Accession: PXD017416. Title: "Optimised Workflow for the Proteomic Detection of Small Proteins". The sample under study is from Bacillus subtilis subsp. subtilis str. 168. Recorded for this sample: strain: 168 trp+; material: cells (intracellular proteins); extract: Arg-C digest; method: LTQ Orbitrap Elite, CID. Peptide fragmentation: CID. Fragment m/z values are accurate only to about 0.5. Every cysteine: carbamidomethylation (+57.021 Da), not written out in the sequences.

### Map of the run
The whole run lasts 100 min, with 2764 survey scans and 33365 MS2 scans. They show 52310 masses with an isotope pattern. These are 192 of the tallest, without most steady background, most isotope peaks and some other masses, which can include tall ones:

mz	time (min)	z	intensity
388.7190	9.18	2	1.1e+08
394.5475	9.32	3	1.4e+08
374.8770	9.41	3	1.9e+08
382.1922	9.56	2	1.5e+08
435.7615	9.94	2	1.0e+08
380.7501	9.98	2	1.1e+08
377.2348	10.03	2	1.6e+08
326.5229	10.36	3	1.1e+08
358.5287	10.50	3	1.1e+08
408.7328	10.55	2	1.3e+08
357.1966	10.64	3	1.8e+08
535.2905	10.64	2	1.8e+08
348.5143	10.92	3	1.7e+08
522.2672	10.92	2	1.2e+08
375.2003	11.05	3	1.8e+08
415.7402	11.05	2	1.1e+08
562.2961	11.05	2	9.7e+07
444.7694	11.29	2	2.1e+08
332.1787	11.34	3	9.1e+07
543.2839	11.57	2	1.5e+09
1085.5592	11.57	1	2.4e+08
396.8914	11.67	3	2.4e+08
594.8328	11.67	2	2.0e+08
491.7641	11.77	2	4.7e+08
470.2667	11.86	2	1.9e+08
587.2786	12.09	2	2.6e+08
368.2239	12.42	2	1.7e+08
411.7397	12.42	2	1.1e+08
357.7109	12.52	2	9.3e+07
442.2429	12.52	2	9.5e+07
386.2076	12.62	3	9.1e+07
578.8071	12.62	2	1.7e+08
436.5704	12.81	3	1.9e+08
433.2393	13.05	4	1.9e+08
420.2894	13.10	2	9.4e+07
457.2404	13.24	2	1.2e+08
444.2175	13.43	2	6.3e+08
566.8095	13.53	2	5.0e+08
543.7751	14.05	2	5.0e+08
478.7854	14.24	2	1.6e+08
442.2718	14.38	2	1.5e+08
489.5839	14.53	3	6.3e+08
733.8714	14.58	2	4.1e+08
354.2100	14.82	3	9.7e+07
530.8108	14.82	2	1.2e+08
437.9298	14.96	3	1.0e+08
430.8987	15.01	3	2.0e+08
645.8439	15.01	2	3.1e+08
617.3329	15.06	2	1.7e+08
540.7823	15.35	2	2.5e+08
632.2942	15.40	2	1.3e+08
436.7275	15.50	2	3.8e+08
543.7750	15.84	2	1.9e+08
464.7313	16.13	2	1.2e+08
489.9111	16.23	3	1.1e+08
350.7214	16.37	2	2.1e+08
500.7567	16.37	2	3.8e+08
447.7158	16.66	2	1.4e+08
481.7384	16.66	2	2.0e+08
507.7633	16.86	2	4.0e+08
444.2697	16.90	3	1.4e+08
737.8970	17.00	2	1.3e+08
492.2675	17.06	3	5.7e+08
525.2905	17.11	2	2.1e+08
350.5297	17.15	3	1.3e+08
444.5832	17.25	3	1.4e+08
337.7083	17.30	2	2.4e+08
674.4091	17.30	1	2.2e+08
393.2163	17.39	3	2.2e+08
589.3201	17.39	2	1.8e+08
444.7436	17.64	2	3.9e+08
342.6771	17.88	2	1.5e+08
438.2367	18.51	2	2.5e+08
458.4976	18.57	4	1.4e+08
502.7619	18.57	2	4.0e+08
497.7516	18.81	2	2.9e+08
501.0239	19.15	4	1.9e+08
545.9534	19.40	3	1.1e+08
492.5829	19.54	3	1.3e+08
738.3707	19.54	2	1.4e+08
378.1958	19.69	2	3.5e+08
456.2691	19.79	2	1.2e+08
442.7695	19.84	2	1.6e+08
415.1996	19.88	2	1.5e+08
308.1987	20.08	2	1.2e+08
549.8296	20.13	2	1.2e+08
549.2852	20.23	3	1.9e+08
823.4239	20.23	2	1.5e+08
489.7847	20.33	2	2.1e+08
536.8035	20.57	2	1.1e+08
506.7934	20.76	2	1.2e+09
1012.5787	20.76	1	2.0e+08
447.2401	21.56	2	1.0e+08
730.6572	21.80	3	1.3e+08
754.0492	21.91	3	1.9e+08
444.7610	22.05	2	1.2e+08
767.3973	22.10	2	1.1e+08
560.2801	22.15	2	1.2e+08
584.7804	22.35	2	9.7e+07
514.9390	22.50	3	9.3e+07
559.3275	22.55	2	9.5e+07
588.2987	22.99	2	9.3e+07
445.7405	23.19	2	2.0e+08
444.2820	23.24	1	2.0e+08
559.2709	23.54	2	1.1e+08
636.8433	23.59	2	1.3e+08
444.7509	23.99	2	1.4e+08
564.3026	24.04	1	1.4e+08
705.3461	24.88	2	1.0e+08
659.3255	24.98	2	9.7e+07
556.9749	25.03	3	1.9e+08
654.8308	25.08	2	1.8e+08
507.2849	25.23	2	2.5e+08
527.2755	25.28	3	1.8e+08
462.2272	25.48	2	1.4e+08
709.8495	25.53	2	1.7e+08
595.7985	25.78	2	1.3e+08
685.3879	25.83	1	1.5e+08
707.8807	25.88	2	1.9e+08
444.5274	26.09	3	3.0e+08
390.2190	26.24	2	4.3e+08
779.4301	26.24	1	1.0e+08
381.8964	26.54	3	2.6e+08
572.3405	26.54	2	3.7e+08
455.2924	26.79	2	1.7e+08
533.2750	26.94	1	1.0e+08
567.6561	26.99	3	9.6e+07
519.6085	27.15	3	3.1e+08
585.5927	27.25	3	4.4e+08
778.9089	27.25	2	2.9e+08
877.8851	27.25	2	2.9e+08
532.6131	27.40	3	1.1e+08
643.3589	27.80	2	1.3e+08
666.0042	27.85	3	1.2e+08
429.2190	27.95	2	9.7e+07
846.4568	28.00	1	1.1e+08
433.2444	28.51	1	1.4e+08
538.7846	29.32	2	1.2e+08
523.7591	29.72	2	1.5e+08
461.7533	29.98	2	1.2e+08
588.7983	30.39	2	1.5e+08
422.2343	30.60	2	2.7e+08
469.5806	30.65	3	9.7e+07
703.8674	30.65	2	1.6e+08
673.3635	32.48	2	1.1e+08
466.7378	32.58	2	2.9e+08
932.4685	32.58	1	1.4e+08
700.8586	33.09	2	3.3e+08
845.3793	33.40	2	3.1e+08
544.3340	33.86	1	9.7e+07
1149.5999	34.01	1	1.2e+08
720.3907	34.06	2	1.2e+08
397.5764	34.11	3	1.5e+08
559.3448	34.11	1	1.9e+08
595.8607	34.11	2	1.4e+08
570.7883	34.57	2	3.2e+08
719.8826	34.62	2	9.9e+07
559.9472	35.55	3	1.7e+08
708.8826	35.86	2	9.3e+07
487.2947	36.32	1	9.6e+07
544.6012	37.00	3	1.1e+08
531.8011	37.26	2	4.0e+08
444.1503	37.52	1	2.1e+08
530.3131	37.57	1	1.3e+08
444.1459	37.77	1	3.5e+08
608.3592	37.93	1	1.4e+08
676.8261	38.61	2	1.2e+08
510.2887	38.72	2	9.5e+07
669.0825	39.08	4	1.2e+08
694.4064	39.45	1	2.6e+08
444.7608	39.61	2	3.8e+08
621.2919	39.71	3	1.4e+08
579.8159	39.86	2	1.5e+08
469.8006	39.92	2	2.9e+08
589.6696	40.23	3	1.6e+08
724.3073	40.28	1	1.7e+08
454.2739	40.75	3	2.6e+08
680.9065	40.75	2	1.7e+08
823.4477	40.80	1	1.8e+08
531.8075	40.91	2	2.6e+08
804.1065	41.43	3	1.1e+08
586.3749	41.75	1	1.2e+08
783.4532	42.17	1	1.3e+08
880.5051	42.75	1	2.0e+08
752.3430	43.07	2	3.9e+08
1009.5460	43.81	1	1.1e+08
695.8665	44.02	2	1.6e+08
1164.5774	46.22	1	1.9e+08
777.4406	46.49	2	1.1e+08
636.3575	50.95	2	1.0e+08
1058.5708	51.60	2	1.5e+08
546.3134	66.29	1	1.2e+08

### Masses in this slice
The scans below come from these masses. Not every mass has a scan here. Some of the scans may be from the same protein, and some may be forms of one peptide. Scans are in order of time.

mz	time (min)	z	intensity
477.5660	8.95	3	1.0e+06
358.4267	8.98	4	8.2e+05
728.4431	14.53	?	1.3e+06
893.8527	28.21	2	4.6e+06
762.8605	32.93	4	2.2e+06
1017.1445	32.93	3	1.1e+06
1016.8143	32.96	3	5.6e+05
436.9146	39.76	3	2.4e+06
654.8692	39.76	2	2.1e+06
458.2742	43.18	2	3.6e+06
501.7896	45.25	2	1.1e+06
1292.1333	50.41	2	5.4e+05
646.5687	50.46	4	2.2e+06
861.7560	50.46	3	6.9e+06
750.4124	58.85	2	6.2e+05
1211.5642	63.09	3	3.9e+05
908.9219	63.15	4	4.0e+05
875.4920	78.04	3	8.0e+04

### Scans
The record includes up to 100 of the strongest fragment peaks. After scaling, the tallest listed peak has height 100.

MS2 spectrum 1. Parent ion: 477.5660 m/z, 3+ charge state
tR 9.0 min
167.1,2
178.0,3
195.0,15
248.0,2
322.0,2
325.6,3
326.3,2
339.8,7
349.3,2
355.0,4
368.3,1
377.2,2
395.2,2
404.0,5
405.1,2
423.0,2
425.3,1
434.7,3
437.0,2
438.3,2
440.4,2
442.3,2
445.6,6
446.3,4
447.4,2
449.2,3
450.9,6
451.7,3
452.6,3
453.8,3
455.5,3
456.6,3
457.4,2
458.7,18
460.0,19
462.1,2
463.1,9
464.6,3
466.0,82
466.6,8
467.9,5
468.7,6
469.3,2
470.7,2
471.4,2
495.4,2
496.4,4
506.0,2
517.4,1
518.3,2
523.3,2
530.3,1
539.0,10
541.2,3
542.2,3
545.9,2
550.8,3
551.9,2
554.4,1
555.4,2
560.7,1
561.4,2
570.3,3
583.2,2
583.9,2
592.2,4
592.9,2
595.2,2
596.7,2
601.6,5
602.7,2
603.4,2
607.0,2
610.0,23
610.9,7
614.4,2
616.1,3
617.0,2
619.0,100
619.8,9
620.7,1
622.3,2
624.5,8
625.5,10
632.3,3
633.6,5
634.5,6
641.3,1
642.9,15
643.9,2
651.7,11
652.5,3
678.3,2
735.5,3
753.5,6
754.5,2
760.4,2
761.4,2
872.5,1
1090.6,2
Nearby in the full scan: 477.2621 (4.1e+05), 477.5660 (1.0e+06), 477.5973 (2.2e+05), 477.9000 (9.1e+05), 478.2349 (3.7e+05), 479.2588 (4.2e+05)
Ions assigned: 496.4 (y4), 624.5 (y5 +K), 753.5 (y6 +E), 377.2 (y6++), 539.0 (y9++ +SVH), 619.0 (y10++ +C), 458.7 (y11+++ +H), 195.0 (b2 +GH), 541.2 (b5 +CSV), 339.8 (b6++ +H), 642.9 (b11++), 610.0 (y10-H2O++), 460.0 (b8-NH3++), 167.1 (a2), 754.5 (y6 iso1)
Putative peptide: GHCSVHEKFTTK
Probability correct: 0.99
Source protein: Quinolinate synthase (nadA, Q9KWZ1)

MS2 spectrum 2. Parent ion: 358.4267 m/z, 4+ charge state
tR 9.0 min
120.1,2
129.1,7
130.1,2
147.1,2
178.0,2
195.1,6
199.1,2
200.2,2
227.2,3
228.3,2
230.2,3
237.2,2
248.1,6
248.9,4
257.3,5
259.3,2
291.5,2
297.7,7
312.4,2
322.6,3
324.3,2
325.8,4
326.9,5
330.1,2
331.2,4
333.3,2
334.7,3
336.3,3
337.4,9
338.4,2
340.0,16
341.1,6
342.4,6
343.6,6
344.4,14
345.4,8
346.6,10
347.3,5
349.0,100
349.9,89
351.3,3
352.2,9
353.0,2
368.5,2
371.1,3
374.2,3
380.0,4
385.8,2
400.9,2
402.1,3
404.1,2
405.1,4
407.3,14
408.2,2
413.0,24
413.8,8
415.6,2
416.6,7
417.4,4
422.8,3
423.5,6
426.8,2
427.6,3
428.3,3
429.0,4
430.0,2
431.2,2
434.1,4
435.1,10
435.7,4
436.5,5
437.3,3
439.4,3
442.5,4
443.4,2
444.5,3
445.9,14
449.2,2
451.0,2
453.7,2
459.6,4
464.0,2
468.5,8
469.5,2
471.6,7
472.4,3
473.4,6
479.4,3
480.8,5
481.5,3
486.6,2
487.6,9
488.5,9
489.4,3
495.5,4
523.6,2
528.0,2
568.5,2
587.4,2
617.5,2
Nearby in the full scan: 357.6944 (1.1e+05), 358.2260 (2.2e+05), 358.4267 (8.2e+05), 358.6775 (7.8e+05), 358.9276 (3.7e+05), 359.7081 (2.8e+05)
Ions assigned: 248.1 (y2 +TK), 349.0 (y3 +T), 445.9 (y7++), 413.0 (y10+++ +CSV), 195.1 (b2 +GH), 340.0 (b6++)
Putative peptide: GHCSVHEKFTTK
Probability correct: 0.99
Source protein: Quinolinate synthase (nadA, Q9KWZ1)

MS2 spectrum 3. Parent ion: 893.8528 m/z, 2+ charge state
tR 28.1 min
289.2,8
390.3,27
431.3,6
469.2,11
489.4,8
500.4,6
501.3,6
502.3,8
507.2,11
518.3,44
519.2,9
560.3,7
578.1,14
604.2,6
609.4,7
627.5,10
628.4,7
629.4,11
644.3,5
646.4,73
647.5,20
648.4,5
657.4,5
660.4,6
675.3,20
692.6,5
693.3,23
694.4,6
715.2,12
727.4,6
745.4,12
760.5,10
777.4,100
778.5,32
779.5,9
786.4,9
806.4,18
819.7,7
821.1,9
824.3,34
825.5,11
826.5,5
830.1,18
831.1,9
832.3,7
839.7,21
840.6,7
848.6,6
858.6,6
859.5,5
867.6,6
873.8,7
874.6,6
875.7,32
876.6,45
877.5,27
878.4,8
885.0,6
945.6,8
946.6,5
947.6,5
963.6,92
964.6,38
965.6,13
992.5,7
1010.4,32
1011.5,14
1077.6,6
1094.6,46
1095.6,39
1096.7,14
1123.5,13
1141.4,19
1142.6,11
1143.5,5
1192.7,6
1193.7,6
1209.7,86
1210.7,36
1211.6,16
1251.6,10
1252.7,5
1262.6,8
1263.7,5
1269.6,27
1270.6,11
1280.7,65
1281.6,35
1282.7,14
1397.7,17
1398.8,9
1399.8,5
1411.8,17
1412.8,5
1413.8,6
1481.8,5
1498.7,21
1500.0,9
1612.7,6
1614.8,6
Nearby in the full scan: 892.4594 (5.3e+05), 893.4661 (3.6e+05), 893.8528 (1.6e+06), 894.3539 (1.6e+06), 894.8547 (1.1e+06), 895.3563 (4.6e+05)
Ions assigned: 390.3 (y3 +TNR), 518.3 (y4 +Q), 646.4 (y5 +Q), 777.4 (y6 +M), 963.6 (y8 +AD), 1094.6 (y9 +M), 1209.7 (y10 +D), 1280.7 (y11 +A), 1411.8 (y12 +M), 830.1 (y14++ +CS), 858.6 (y15++ +G), 507.2 (b5), 693.3 (b7 +AD), 824.3 (b8 +M), 1010.4 (b10 +AD), 1141.4 (b11 +M), 1269.6 (b12 +Q), 1397.7 (b13 +Q), 1612.7 (b15 +TN), 500.4 (y4-H2O), 629.4 (y5-NH3), 760.5 (y6-NH3), 945.6 (y8-H2O), 1077.6 (y9-NH3), 1262.6 (y11-H2O), 821.1 (y14-H2O++), 489.4 (b5-H2O), 560.3 (b6-H2O), 675.3 (b7-H2O), 992.5 (b10-H2O), 1123.5 (b11-H2O), 289.2 (b3 or y2), 1498.7 (y13 or b14), 885.0 (p-H2O++), 519.2 (y4 iso1), 647.5 (y5 iso1), 694.4 (b7 iso1), 778.5 (y6 iso1), 825.5 (b8 iso1), 964.6 (y8 iso1), 1011.5 (b10 iso1), 1095.6 (y9 iso1), 1142.6 (b11 iso1), 1210.7 (y10 iso1), 1270.6 (b12 iso1), 1281.6 (y11 iso1), 1398.8 (b13 iso1), 1412.8 (y12 iso1)
Putative peptide: AGCSMADMADMQQTNR
Probability correct: 0.99
Source protein: Quinolinate synthase (nadA, Q9KWZ1)

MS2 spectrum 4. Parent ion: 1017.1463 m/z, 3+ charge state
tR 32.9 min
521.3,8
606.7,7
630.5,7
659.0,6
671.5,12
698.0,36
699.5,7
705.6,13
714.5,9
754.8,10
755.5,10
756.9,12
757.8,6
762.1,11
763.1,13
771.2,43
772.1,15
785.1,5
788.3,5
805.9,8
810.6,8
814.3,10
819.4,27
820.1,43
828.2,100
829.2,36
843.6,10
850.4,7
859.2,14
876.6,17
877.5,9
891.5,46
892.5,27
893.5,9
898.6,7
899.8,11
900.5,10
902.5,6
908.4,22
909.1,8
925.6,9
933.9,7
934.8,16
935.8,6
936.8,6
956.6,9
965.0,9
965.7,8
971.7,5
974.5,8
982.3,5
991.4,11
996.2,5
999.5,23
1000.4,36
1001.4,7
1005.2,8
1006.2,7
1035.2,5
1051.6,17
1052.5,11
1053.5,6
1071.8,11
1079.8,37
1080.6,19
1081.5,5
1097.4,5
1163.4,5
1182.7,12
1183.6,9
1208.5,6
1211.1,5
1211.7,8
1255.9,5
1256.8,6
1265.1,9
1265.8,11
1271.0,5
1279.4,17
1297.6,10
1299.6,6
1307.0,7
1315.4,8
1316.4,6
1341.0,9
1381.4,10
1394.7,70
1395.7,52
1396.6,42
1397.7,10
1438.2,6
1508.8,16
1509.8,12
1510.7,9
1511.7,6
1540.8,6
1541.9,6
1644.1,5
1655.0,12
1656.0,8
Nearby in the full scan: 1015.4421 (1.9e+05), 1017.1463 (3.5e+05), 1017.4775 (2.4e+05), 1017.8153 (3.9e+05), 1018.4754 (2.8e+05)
Ions assigned: 521.3 (y4), 891.5 (y7 +PCL), 1051.6 (y8 +C), 1182.7 (y9 +M), 1297.6 (y10 +D), 1394.7 (y11 +P), 698.0 (y11++), 1508.8 (y12 +N), 754.8 (y12++), 630.5 (b5), 1211.7 (b10), 606.7 (b10++), 1341.0 (b11 +E), 714.5 (b12++ +S), 1540.8 (b13 +L), 771.2 (b13++), 1655.0 (b14 +N), 828.2 (b14++), 876.6 (b15++ +P), 999.5 (b17++ +DM), 1079.8 (b18++ +C), 1265.1 (b21++ +PCL), 1315.4 (b22++ +T), 705.6 (b12-H2O++), 762.1 (b13-H2O++), 699.5 (a6), 892.5 (y7 iso1), 1052.5 (y8 iso1), 1183.6 (y9 iso1), 1395.7 (y11 iso1), 1509.8 (y12 iso1), 1541.9 (b13 iso1), 1656.0 (b14 iso1)
Putative peptide: IIHEHPDKQIESLNPDMCPCLTMNR selected as M+1
Probability correct: 0.50
Alternative assignments: IIHEHPDKQIESLN(+0.98)PDMCPCLTMNR (prob. 0.30); IIHEHPDKQ(+0.98)IESLNPDMCPCLTMNR (prob. 0.20)
Deamidation and a 13C precursor both add about 1 Da.
Source protein: Quinolinate synthase (nadA, Q9KWZ1)

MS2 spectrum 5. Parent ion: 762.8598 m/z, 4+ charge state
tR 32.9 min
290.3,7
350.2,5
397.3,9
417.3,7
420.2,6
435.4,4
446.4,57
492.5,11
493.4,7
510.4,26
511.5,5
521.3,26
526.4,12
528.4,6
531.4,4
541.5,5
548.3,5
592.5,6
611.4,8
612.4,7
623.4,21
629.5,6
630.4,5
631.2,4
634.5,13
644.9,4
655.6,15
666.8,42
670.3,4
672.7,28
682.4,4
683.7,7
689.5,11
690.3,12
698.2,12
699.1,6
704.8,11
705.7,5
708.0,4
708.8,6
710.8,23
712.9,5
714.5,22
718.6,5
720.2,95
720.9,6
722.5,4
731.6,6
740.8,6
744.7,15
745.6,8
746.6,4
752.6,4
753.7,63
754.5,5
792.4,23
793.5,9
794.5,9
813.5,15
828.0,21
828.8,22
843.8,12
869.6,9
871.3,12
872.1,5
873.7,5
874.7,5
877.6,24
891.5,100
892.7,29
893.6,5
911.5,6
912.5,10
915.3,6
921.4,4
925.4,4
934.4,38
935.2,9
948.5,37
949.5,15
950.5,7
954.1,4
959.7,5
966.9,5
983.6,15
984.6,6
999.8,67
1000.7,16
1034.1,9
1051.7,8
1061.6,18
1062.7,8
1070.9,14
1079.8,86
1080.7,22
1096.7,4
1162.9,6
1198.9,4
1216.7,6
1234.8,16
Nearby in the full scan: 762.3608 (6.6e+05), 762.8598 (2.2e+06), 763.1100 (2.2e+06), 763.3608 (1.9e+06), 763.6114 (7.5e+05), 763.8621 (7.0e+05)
Ions assigned: 420.2 (y3 +MNR), 521.3 (y4 +T), 634.5 (y5 +L), 891.5 (y7 +PC), 446.4 (y7++), 1051.7 (y8 +C), 526.4 (y8++), 714.5 (b12++), 828.0 (b14++ +LN), 934.4 (b16++ +PD), 999.8 (b17++ +M), 666.8 (b17+++), 1079.8 (b18++ +C), 720.2 (b18+++), 892.7 (y7 iso1)
Putative peptide: IIHEHPDKQIESLNPDMCPCLTMNR
Probability correct: 0.99
Source protein: Quinolinate synthase (nadA, Q9KWZ1)

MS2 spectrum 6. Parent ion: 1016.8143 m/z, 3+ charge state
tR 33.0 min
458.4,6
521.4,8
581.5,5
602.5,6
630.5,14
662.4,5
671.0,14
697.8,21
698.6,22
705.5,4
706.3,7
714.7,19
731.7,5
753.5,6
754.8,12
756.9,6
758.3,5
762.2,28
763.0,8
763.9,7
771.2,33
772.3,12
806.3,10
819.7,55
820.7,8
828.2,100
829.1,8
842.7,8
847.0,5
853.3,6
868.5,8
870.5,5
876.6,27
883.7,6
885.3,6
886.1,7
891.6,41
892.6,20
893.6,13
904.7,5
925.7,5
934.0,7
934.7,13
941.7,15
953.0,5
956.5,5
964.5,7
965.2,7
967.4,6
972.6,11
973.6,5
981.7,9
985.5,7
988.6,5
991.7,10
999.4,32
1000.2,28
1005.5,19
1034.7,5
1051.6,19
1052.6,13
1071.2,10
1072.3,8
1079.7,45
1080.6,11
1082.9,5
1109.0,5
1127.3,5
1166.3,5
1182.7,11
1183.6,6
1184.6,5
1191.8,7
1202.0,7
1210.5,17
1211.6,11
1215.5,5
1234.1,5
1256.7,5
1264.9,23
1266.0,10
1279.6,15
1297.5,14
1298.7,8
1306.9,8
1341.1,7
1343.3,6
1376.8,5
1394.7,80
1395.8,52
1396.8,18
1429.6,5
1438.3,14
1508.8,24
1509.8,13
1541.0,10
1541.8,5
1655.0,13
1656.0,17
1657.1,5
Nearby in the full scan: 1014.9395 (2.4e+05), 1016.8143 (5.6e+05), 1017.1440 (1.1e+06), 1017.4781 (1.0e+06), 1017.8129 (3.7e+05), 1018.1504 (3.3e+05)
The same neutral mass as scan 5, at another charge and at about the same time. The peaks in common include that scan's b12++, b14++, b16++, b17++, b18++, y4, y7 and y8.
Ions assigned: 521.4 (y4), 891.6 (y7 +PCL), 1051.6 (y8 +C), 1182.7 (y9 +M), 1297.5 (y10 +D), 1394.7 (y11 +P), 1508.8 (y12 +N), 754.8 (y12++), 1210.5 (y20++), 1343.3 (y22++ +EH), 941.7 (y23+++ +H), 630.5 (b5), 842.7 (b7 +PD), 671.0 (b11++), 714.7 (b12++ +S), 1541.0 (b13 +L), 771.2 (b13++), 1655.0 (b14 +N), 828.2 (b14++), 876.6 (b15++ +P), 934.0 (b16++ +D), 999.4 (b17++ +M), 1079.7 (b18++ +C), 1264.9 (b21++ +PCL), 1279.6 (y10-H2O), 762.2 (b13-H2O++), 602.5 (a5), 892.6 (y7 iso1), 1052.6 (y8 iso1), 1183.6 (y9 iso1), 1298.7 (y10 iso1), 1395.8 (y11 iso1), 1509.8 (y12 iso1), 1541.8 (b13 iso1)
Putative peptide: IIHEHPDKQIESLNPDMCPCLTMNR
Probability correct: 0.99
Source protein: Quinolinate synthase (nadA, Q9KWZ1)

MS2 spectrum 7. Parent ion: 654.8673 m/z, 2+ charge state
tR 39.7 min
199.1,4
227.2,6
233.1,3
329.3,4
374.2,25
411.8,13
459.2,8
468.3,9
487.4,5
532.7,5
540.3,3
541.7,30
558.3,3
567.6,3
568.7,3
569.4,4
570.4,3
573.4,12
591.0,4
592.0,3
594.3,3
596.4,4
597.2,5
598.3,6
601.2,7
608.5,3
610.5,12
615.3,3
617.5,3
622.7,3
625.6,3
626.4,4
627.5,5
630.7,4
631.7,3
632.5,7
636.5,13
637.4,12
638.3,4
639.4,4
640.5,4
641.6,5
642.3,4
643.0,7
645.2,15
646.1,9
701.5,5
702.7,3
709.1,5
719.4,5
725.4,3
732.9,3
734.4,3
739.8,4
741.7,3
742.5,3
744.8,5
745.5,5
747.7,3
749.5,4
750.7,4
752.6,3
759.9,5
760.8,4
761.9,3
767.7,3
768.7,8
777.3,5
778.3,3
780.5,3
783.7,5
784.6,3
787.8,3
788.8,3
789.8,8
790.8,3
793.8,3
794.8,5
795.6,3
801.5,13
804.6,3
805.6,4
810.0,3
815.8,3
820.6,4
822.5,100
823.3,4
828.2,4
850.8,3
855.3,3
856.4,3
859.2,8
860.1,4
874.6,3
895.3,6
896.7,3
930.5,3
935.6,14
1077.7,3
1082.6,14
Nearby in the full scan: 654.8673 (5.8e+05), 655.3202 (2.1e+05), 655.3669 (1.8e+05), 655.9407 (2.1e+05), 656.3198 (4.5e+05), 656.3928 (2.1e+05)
Ions assigned: 610.5 (y5), 725.4 (y6 +D), 822.5 (y7 +P), 411.8 (y7++), 935.6 (y8 +L), 468.3 (y8++), 1082.6 (y9 +F), 541.7 (y9++), 227.2 (b2 +IL), 374.2 (b3 +F), 487.4 (b4 +L), 1077.7 (b9), 199.1 (a2), 459.2 (a4 or y8-H2O++), 823.3 (y7 iso1)
Putative peptide: ILFLPDQHLGR
Probability correct: 0.99
Source protein: Quinolinate synthase (nadA, Q9KWZ1)

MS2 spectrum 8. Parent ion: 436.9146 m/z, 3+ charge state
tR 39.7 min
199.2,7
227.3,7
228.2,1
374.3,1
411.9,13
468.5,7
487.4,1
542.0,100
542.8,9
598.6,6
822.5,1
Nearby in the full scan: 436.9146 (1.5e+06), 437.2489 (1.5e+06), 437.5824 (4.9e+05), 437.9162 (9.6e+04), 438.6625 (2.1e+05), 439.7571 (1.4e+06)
The same neutral mass as scan 7, at another charge and at about the same time. The peaks in common include that scan's b2, b3, b4, y7, y7++, y8++ and y9++.
Ions assigned: 822.5 (y7), 411.9 (y7++), 468.5 (y8++ +L), 542.0 (y9++ +F), 598.6 (y10++ +L), 227.3 (b2 +IL), 374.3 (b3 +F), 487.4 (b4 +L), 199.2 (a2)
Putative peptide: ILFLPDQHLGR
Probability correct: 0.90
Source protein: Quinolinate synthase (nadA, Q9KWZ1)

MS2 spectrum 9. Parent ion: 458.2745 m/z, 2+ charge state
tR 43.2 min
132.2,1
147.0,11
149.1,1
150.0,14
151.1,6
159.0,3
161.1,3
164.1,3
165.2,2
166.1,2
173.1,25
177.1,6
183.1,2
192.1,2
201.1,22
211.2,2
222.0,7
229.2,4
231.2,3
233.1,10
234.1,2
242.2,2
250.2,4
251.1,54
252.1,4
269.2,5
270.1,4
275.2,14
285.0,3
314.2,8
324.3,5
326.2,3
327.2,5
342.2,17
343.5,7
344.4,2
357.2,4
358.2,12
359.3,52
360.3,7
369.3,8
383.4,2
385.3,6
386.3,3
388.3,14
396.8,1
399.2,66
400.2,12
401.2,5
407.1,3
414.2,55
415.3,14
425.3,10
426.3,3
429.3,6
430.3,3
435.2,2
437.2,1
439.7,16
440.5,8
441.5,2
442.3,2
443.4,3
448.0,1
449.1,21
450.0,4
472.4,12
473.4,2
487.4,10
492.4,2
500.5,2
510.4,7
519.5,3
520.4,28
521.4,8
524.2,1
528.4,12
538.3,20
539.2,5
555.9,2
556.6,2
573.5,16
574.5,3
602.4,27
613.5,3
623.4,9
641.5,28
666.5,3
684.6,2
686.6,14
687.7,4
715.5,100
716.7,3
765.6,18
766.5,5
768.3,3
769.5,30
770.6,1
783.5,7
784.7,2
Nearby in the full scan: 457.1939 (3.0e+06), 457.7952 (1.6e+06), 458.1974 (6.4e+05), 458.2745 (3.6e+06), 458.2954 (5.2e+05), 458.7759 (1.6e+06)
Ions assigned: 147.0 (y1 +Q), 275.2 (y2 +K), 388.3 (y3 +I), 487.4 (y4 +V), 602.4 (y5 +D), 715.5 (y6 +L), 358.2 (y6++), 201.1 (b2 +SI), 314.2 (b3 +L), 429.3 (b4 +D), 528.4 (b5 +V), 641.5 (b6 +I), 769.5 (b7 +K), 510.4 (b5-H2O), 623.4 (b6-H2O), 173.1 (a2), 613.5 (a6), 716.7 (y6 iso1), 770.6 (b7 iso1)
Putative peptide: SILDVIKQ
Probability correct: 0.99
Source protein: Quinolinate synthase (nadA, Q9KWZ1)

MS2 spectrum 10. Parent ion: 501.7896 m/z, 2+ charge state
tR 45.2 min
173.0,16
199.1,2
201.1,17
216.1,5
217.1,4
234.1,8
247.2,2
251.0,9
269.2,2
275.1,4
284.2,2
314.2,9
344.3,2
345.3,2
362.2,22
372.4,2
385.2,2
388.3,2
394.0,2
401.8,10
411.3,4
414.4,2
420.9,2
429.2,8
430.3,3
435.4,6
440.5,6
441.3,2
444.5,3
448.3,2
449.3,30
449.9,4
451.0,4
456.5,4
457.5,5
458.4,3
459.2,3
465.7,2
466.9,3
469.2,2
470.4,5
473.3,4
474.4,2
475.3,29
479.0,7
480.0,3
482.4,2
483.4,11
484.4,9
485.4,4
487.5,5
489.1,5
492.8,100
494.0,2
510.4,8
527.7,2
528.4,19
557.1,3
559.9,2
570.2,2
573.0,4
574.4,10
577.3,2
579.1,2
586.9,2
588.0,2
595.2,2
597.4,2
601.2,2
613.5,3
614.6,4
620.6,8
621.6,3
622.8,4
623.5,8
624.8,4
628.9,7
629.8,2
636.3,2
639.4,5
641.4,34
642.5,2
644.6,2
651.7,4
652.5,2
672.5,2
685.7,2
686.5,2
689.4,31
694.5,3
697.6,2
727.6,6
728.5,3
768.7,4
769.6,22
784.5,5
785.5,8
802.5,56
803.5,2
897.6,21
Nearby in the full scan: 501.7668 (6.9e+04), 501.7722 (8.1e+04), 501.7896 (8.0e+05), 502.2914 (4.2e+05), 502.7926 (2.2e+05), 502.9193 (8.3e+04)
Relative to scan 9, this peptide measures about 87.03 Da heavier. Shared peaks include that scan's b2, b3, b4, b5, b6 and b7. Shifted by that mass: scan 9's y1 to 234.1 (y2 here), y2 to 362.2 (y3 here), y3 to 475.3 (y4 here), y4 to 574.4 (y5 here), y5 to 689.4 (y6 here).
Ions assigned: 234.1 (y2 +QS), 362.2 (y3 +K), 475.3 (y4 +I), 574.4 (y5 +V), 689.4 (y6 +D), 802.5 (y7 +L), 401.8 (y7++), 201.1 (b2 +SI), 314.2 (b3 +L), 429.2 (b4 +D), 528.4 (b5 +V), 641.4 (b6 +I), 769.6 (b7 +K), 897.6 (b8 +Q), 216.1 (y2-H2O), 344.3 (y3-H2O), 784.5 (y7-H2O), 411.3 (b4-H2O), 510.4 (b5-H2O), 623.5 (b6-H2O), 173.0 (a2), 449.3 (b8++ or y8-H2O++), 492.8 (p-H2O++), 430.3 (b4 iso1), 642.5 (b6 iso1), 803.5 (y7 iso1)
Putative peptide: SILDVIKQS
Probability correct: 0.99
Source protein: Quinolinate synthase (nadA, Q9KWZ1)

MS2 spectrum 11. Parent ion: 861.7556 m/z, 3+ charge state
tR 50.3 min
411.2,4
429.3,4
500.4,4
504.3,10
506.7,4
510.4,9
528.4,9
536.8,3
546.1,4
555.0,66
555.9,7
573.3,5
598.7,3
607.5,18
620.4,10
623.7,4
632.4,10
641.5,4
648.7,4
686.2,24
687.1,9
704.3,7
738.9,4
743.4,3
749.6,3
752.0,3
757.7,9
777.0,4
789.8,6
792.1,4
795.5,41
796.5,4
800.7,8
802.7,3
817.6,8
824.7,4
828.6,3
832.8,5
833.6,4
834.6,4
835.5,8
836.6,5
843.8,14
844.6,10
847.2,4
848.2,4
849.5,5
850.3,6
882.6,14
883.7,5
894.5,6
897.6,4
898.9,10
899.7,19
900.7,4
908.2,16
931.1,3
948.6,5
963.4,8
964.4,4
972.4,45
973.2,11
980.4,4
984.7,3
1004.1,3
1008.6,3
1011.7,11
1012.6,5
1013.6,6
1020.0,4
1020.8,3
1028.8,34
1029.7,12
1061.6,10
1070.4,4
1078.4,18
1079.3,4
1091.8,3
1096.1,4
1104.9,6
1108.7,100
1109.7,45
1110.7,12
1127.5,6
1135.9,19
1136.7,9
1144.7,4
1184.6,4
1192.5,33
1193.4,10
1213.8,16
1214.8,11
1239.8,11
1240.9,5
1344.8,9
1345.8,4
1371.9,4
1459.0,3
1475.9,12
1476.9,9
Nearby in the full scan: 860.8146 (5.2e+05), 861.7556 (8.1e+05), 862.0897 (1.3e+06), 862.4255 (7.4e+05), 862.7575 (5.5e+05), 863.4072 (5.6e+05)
Compared with scan 10, the neutral mass is about 1580.68 Da heavier. The peaks in common include that scan's b4, b5, b6 and b8. Shifted by that mass, divided by the ion's charge: scan 10's y7++ to 1192.5 (y20++ here).
Ions assigned: 504.3 (y4), 632.4 (y5 +K), 795.5 (y6 +Y), 882.6 (y7 +S), 1011.7 (y8 +E), 1108.7 (y9 +P), 555.0 (y9++), 1239.8 (y10 +M), 620.4 (y10++), 743.4 (y12++ +DM), 800.7 (y13++ +N), 843.8 (y14++ +S), 908.2 (y15++ +Q), 972.4 (y16++ +K), 1028.8 (y17++ +I), 1078.4 (y18++ +V), 1135.9 (y19++ +D), 757.7 (y19+++), 1192.5 (y20++ +L), 429.3 (b4), 528.4 (b5 +V), 641.5 (b6 +I), 897.6 (b8 +KQ), 984.7 (b9 +S), 1213.8 (b11 +ND), 607.5 (b11++), 1344.8 (b12 +M), 1475.9 (b13 +M), 510.4 (b5-H2O), 686.2 (y11++ or y17+++), 796.5 (y6 iso1), 883.7 (y7 iso1), 1012.6 (y8 iso1), 1109.7 (y9 iso1), 1214.8 (b11 iso1), 1240.9 (y10 iso1), 1345.8 (b12 iso1), 1476.9 (b13 iso1)
Putative peptide: SILDVIKQSNDMMPESYKELSR
Probability correct: 0.99
Source protein: Quinolinate synthase (nadA, Q9KWZ1)

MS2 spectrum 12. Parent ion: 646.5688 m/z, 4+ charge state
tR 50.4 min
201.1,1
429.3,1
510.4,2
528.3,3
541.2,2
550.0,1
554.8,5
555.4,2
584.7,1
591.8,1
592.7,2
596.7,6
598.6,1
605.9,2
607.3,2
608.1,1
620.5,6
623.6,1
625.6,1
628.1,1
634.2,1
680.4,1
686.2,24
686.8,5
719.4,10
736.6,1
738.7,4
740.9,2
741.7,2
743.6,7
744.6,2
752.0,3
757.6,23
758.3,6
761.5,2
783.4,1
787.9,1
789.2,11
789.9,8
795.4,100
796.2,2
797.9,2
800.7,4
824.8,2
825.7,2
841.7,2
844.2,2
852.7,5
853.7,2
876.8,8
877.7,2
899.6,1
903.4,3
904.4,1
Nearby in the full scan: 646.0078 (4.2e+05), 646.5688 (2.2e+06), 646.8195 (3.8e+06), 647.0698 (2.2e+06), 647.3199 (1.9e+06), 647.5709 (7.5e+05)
Same neutral mass as scan 11, in a different charge state and at about the same time. Recurring here: scan 11's b11++, y6, y9++, y10++, y12++, y13++, y14++ and y19+++.
Ions assigned: 795.4 (y6), 554.8 (y9++ +PES), 620.5 (y10++ +M), 743.6 (y12++ +DM), 800.7 (y13++ +N), 844.2 (y14++ +S), 719.4 (y18+++), 757.6 (y19+++ +D), 528.3 (b5), 607.3 (b11++), 738.7 (b13++ +MM), 789.2 (y20-H2O+++), 686.2 (y11++ or y17+++), 796.2 (y6 iso1)
Putative peptide: SILDVIKQSNDMMPESYKELSR
Probability correct: 0.99
Source protein: Quinolinate synthase (nadA, Q9KWZ1)

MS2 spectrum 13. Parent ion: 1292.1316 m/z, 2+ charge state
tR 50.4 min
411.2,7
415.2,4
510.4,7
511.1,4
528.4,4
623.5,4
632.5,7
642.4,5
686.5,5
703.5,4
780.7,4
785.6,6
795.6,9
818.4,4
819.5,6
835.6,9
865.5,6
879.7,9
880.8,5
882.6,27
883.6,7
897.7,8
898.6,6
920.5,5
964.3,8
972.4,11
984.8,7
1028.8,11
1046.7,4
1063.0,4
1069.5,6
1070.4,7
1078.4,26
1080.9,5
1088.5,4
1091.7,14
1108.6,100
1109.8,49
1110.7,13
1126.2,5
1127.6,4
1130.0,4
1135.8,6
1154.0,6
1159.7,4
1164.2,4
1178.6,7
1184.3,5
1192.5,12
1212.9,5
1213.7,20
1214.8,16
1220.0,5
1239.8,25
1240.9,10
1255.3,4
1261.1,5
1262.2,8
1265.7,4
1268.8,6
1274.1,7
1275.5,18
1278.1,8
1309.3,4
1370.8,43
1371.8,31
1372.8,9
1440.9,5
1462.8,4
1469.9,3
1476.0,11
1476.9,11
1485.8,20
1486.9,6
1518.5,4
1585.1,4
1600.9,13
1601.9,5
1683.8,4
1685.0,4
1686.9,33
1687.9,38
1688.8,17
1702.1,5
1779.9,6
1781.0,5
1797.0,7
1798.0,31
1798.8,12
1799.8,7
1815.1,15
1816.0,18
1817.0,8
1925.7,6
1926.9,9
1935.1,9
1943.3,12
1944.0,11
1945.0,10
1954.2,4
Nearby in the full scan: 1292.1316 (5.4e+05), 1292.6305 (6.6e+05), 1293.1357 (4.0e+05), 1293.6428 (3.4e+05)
The same neutral mass as scan 11, at another charge and at about the same time. The peaks in common include scan 11's y7, y9, y10, y16++, y17++, y18++, y19++ and y20++.
Ions assigned: 632.5 (y5), 795.6 (y6 +Y), 882.6 (y7 +S), 1108.6 (y9 +PE), 1239.8 (y10 +M), 1370.8 (y11 +M), 1485.8 (y12 +D), 1686.9 (y14 +SN), 1815.1 (y15 +Q), 972.4 (y16++ +K), 1028.8 (y17++ +I), 1078.4 (y18++ +V), 1135.8 (y19++ +D), 1192.5 (y20++ +L), 528.4 (b5), 897.7 (b8 +IKQ), 1213.7 (b11 +SND), 1476.0 (b13 +MM), 1702.1 (b15 +PE), 865.5 (y7-NH3), 1091.7 (y9-NH3), 1797.0 (y15-H2O), 1798.0 (y15-NH3), 510.4 (b5-H2O), 623.5 (b6-H2O), 879.7 (b8-H2O), 883.6 (y7 iso1), 898.6 (b8 iso1), 1109.8 (y9 iso1), 1214.8 (b11 iso1), 1240.9 (y10 iso1), 1371.8 (y11 iso1), 1476.9 (b13 iso1), 1486.9 (y12 iso1), 1687.9 (y14 iso1), 1798.8 (y15-NH3 iso1), 1816.0 (y15 iso1)
Putative peptide: SILDVIKQSNDMMPESYKELSR
Probability correct: 0.99
Source protein: Quinolinate synthase (nadA, Q9KWZ1)

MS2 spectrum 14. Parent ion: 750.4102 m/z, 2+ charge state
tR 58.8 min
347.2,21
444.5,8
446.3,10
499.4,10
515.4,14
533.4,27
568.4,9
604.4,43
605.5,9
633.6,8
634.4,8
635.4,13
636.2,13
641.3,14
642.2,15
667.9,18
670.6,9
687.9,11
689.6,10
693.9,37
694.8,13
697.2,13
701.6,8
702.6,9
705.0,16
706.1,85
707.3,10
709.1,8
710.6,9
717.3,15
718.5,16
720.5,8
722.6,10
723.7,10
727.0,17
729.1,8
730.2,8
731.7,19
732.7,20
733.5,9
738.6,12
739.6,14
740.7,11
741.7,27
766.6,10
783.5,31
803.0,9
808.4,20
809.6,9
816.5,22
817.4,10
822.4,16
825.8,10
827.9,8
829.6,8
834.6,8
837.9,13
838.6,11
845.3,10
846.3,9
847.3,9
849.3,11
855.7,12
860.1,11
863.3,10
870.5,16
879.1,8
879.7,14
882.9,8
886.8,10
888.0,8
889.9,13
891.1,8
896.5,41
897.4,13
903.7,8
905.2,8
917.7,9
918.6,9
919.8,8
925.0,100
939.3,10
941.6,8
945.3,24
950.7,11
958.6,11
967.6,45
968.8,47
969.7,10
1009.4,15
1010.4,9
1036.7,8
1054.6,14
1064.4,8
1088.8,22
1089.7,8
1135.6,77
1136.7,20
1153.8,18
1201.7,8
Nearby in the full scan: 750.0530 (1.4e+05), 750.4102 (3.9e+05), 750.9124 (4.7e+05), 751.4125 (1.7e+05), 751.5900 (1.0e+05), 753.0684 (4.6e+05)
Ions assigned: 347.2 (y3 +KEA), 446.3 (y4 +V), 533.4 (y5 +S), 604.4 (y6 +A), 1088.8 (y10), 1201.7 (y11 +I), 783.5 (b7), 896.5 (b8 +I), 967.6 (b9 +A), 1054.6 (b10 +S), 1153.8 (b11 +V), 941.6 (y9-H2O), 1036.7 (b10-H2O), 1135.6 (b11-H2O), 706.1 (b13++ or y13-H2O++), 741.7 (p-H2O++), 605.5 (y6 iso1), 897.4 (b8 iso1), 1089.7 (y10 iso1)
Putative peptide: ALNIEEIIASVKEA
Probability correct: 0.99
Source protein: Large ribosomal subunit protein bL12 (rplL, P02394)

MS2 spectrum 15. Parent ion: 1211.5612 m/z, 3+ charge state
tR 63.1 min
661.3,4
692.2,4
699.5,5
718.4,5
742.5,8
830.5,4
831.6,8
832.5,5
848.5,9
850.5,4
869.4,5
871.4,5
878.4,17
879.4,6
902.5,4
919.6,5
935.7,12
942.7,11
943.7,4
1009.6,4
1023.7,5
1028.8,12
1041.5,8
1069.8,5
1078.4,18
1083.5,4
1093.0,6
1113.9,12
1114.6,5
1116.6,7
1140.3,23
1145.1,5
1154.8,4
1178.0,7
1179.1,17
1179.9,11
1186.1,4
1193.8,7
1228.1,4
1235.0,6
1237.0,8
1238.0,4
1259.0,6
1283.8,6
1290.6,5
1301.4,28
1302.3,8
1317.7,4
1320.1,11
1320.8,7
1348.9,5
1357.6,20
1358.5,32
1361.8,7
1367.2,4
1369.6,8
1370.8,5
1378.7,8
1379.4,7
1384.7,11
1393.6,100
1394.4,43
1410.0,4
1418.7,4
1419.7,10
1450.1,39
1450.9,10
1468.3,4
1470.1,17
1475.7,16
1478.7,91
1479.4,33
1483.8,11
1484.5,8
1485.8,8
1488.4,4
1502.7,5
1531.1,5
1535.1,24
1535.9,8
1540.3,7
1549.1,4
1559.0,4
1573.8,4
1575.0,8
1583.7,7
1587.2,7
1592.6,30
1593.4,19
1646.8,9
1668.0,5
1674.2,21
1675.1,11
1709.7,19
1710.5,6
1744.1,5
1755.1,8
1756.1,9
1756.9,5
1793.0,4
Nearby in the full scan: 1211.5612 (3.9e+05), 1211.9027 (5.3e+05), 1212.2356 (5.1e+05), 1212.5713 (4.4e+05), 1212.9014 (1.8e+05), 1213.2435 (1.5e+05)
Ions assigned: 871.4 (y8), 942.7 (y9 +A), 1041.5 (y10 +V), 1154.8 (y11 +L), 1283.8 (y12 +E), 1755.1 (y16), 878.4 (y16++), 935.7 (y17++ +D), 1028.8 (y18++ +W), 1078.4 (y19++ +V), 1113.9 (y20++ +A), 1179.1 (y21++ +M), 1301.4 (y23++ +ED), 1357.6 (y24++ +L), 1393.6 (y25++ +A), 1450.1 (y26++ +I), 1535.1 (y28++ +LG), 1592.6 (y29++ +D), 1674.2 (y30++ +Y), 1709.7 (y31++ +A), 848.5 (b8), 919.6 (b9 +A), 1478.7 (b14), 661.3 (b6-NH3), 902.5 (b9-NH3), 943.7 (y9 iso1), 1756.1 (y16 iso1)
Putative peptide: NTAYDLGIALEDMAVWDPMKDELVAESGHTNVK
Probability correct: 0.99
Source protein: Quinolinate synthase (nadA, Q9KWZ1)

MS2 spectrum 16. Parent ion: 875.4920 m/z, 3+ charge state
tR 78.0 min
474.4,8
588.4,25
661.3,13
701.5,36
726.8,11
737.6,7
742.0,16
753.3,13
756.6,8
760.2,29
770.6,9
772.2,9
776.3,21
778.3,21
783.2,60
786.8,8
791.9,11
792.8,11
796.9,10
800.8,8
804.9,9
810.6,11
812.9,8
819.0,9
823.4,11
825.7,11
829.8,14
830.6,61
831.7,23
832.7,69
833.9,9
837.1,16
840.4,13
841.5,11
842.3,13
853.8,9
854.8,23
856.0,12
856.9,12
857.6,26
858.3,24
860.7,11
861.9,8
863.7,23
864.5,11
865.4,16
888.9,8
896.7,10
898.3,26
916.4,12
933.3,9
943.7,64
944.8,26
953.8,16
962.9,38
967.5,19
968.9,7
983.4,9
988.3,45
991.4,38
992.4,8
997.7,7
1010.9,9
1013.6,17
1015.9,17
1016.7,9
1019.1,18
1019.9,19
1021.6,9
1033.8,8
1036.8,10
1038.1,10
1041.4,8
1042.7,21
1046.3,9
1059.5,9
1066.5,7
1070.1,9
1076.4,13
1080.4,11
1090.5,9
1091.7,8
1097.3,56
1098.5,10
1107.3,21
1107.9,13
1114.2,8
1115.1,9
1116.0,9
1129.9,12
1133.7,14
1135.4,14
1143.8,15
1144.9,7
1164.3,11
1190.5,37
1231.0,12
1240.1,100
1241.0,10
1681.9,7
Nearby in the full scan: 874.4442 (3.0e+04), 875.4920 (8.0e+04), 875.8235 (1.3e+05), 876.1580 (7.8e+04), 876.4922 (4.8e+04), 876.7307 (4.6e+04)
Ions assigned: 474.4 (y4), 588.4 (y5 +N), 701.5 (y6 +L), 830.6 (y7 +E), 943.7 (y8 +L), 1143.8 (y10 +TV), 829.8 (y15++), 865.4 (y16++ +A), 1107.3 (y20++), 896.7 (b8), 967.5 (b9 +A), 1681.9 (b16), 898.3 (b17++ +L), 962.9 (b18++ +E), 1019.1 (b19++ +L), 1076.4 (b20++ +N), 1133.7 (b21++ +D), 1190.5 (b22++ +L), 1240.1 (b23++ +V), 832.7 (b16-H2O++), 783.2 (b15-H2O++ or b7), 1042.7 (y9 or y19++), 831.7 (y7 iso1), 944.8 (y8 iso1), 1144.9 (y10 iso1)
Putative peptide: ALNIEEIIASVKEATVLELNDLVK
Probability correct: 0.99
Source protein: Large ribosomal subunit protein bL12 (rplL, P02394)

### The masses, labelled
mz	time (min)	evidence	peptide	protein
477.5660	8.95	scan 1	GHCSVHEKFTTK	nadA
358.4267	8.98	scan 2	GHCSVHEKFTTK	nadA
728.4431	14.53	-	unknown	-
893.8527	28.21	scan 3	AGCSMADMADMQQTNR	nadA
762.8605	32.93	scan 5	IIHEHPDKQIESLNPDMCPCLTMNR	nadA
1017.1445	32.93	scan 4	IIHEHPDKQIESLNPDMCPCLTMNR selected as M+1 (uncertain)	nadA
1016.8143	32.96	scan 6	IIHEHPDKQIESLNPDMCPCLTMNR	nadA
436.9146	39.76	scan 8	ILFLPDQHLGR	nadA
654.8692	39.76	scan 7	ILFLPDQHLGR	nadA
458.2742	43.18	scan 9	SILDVIKQ	nadA
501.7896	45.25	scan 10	SILDVIKQS	nadA
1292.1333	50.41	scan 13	SILDVIKQSNDMMPESYKELSR	nadA
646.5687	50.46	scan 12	SILDVIKQSNDMMPESYKELSR	nadA
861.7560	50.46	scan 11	SILDVIKQSNDMMPESYKELSR	nadA
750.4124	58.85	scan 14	ALNIEEIIASVKEA	rplL
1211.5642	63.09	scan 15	NTAYDLGIALEDMAVWDPMKDELVAESGHTNVK	nadA
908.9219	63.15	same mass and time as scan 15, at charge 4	NTAYDLGIALEDMAVWDPMKDELVAESGHTNVK	nadA
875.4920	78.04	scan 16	ALNIEEIIASVKEATVLELNDLVK	rplL

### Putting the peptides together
- Scans 1, 2, 3, 4, 5, 6, 7, 8, 9, 10, 11, 12, 13 and 15: 8 peptides of Quinolinate synthase (nadA, Q9KWZ1). These scans cover residues 2-23, 108-123, 179-222, 228-239 and 301-325 of its 368 residues.
- Scans 14 and 16: 2 peptides of Large ribosomal subunit protein bL12 (rplL, P02394). These scans cover residues 2-25 of its 123 residues.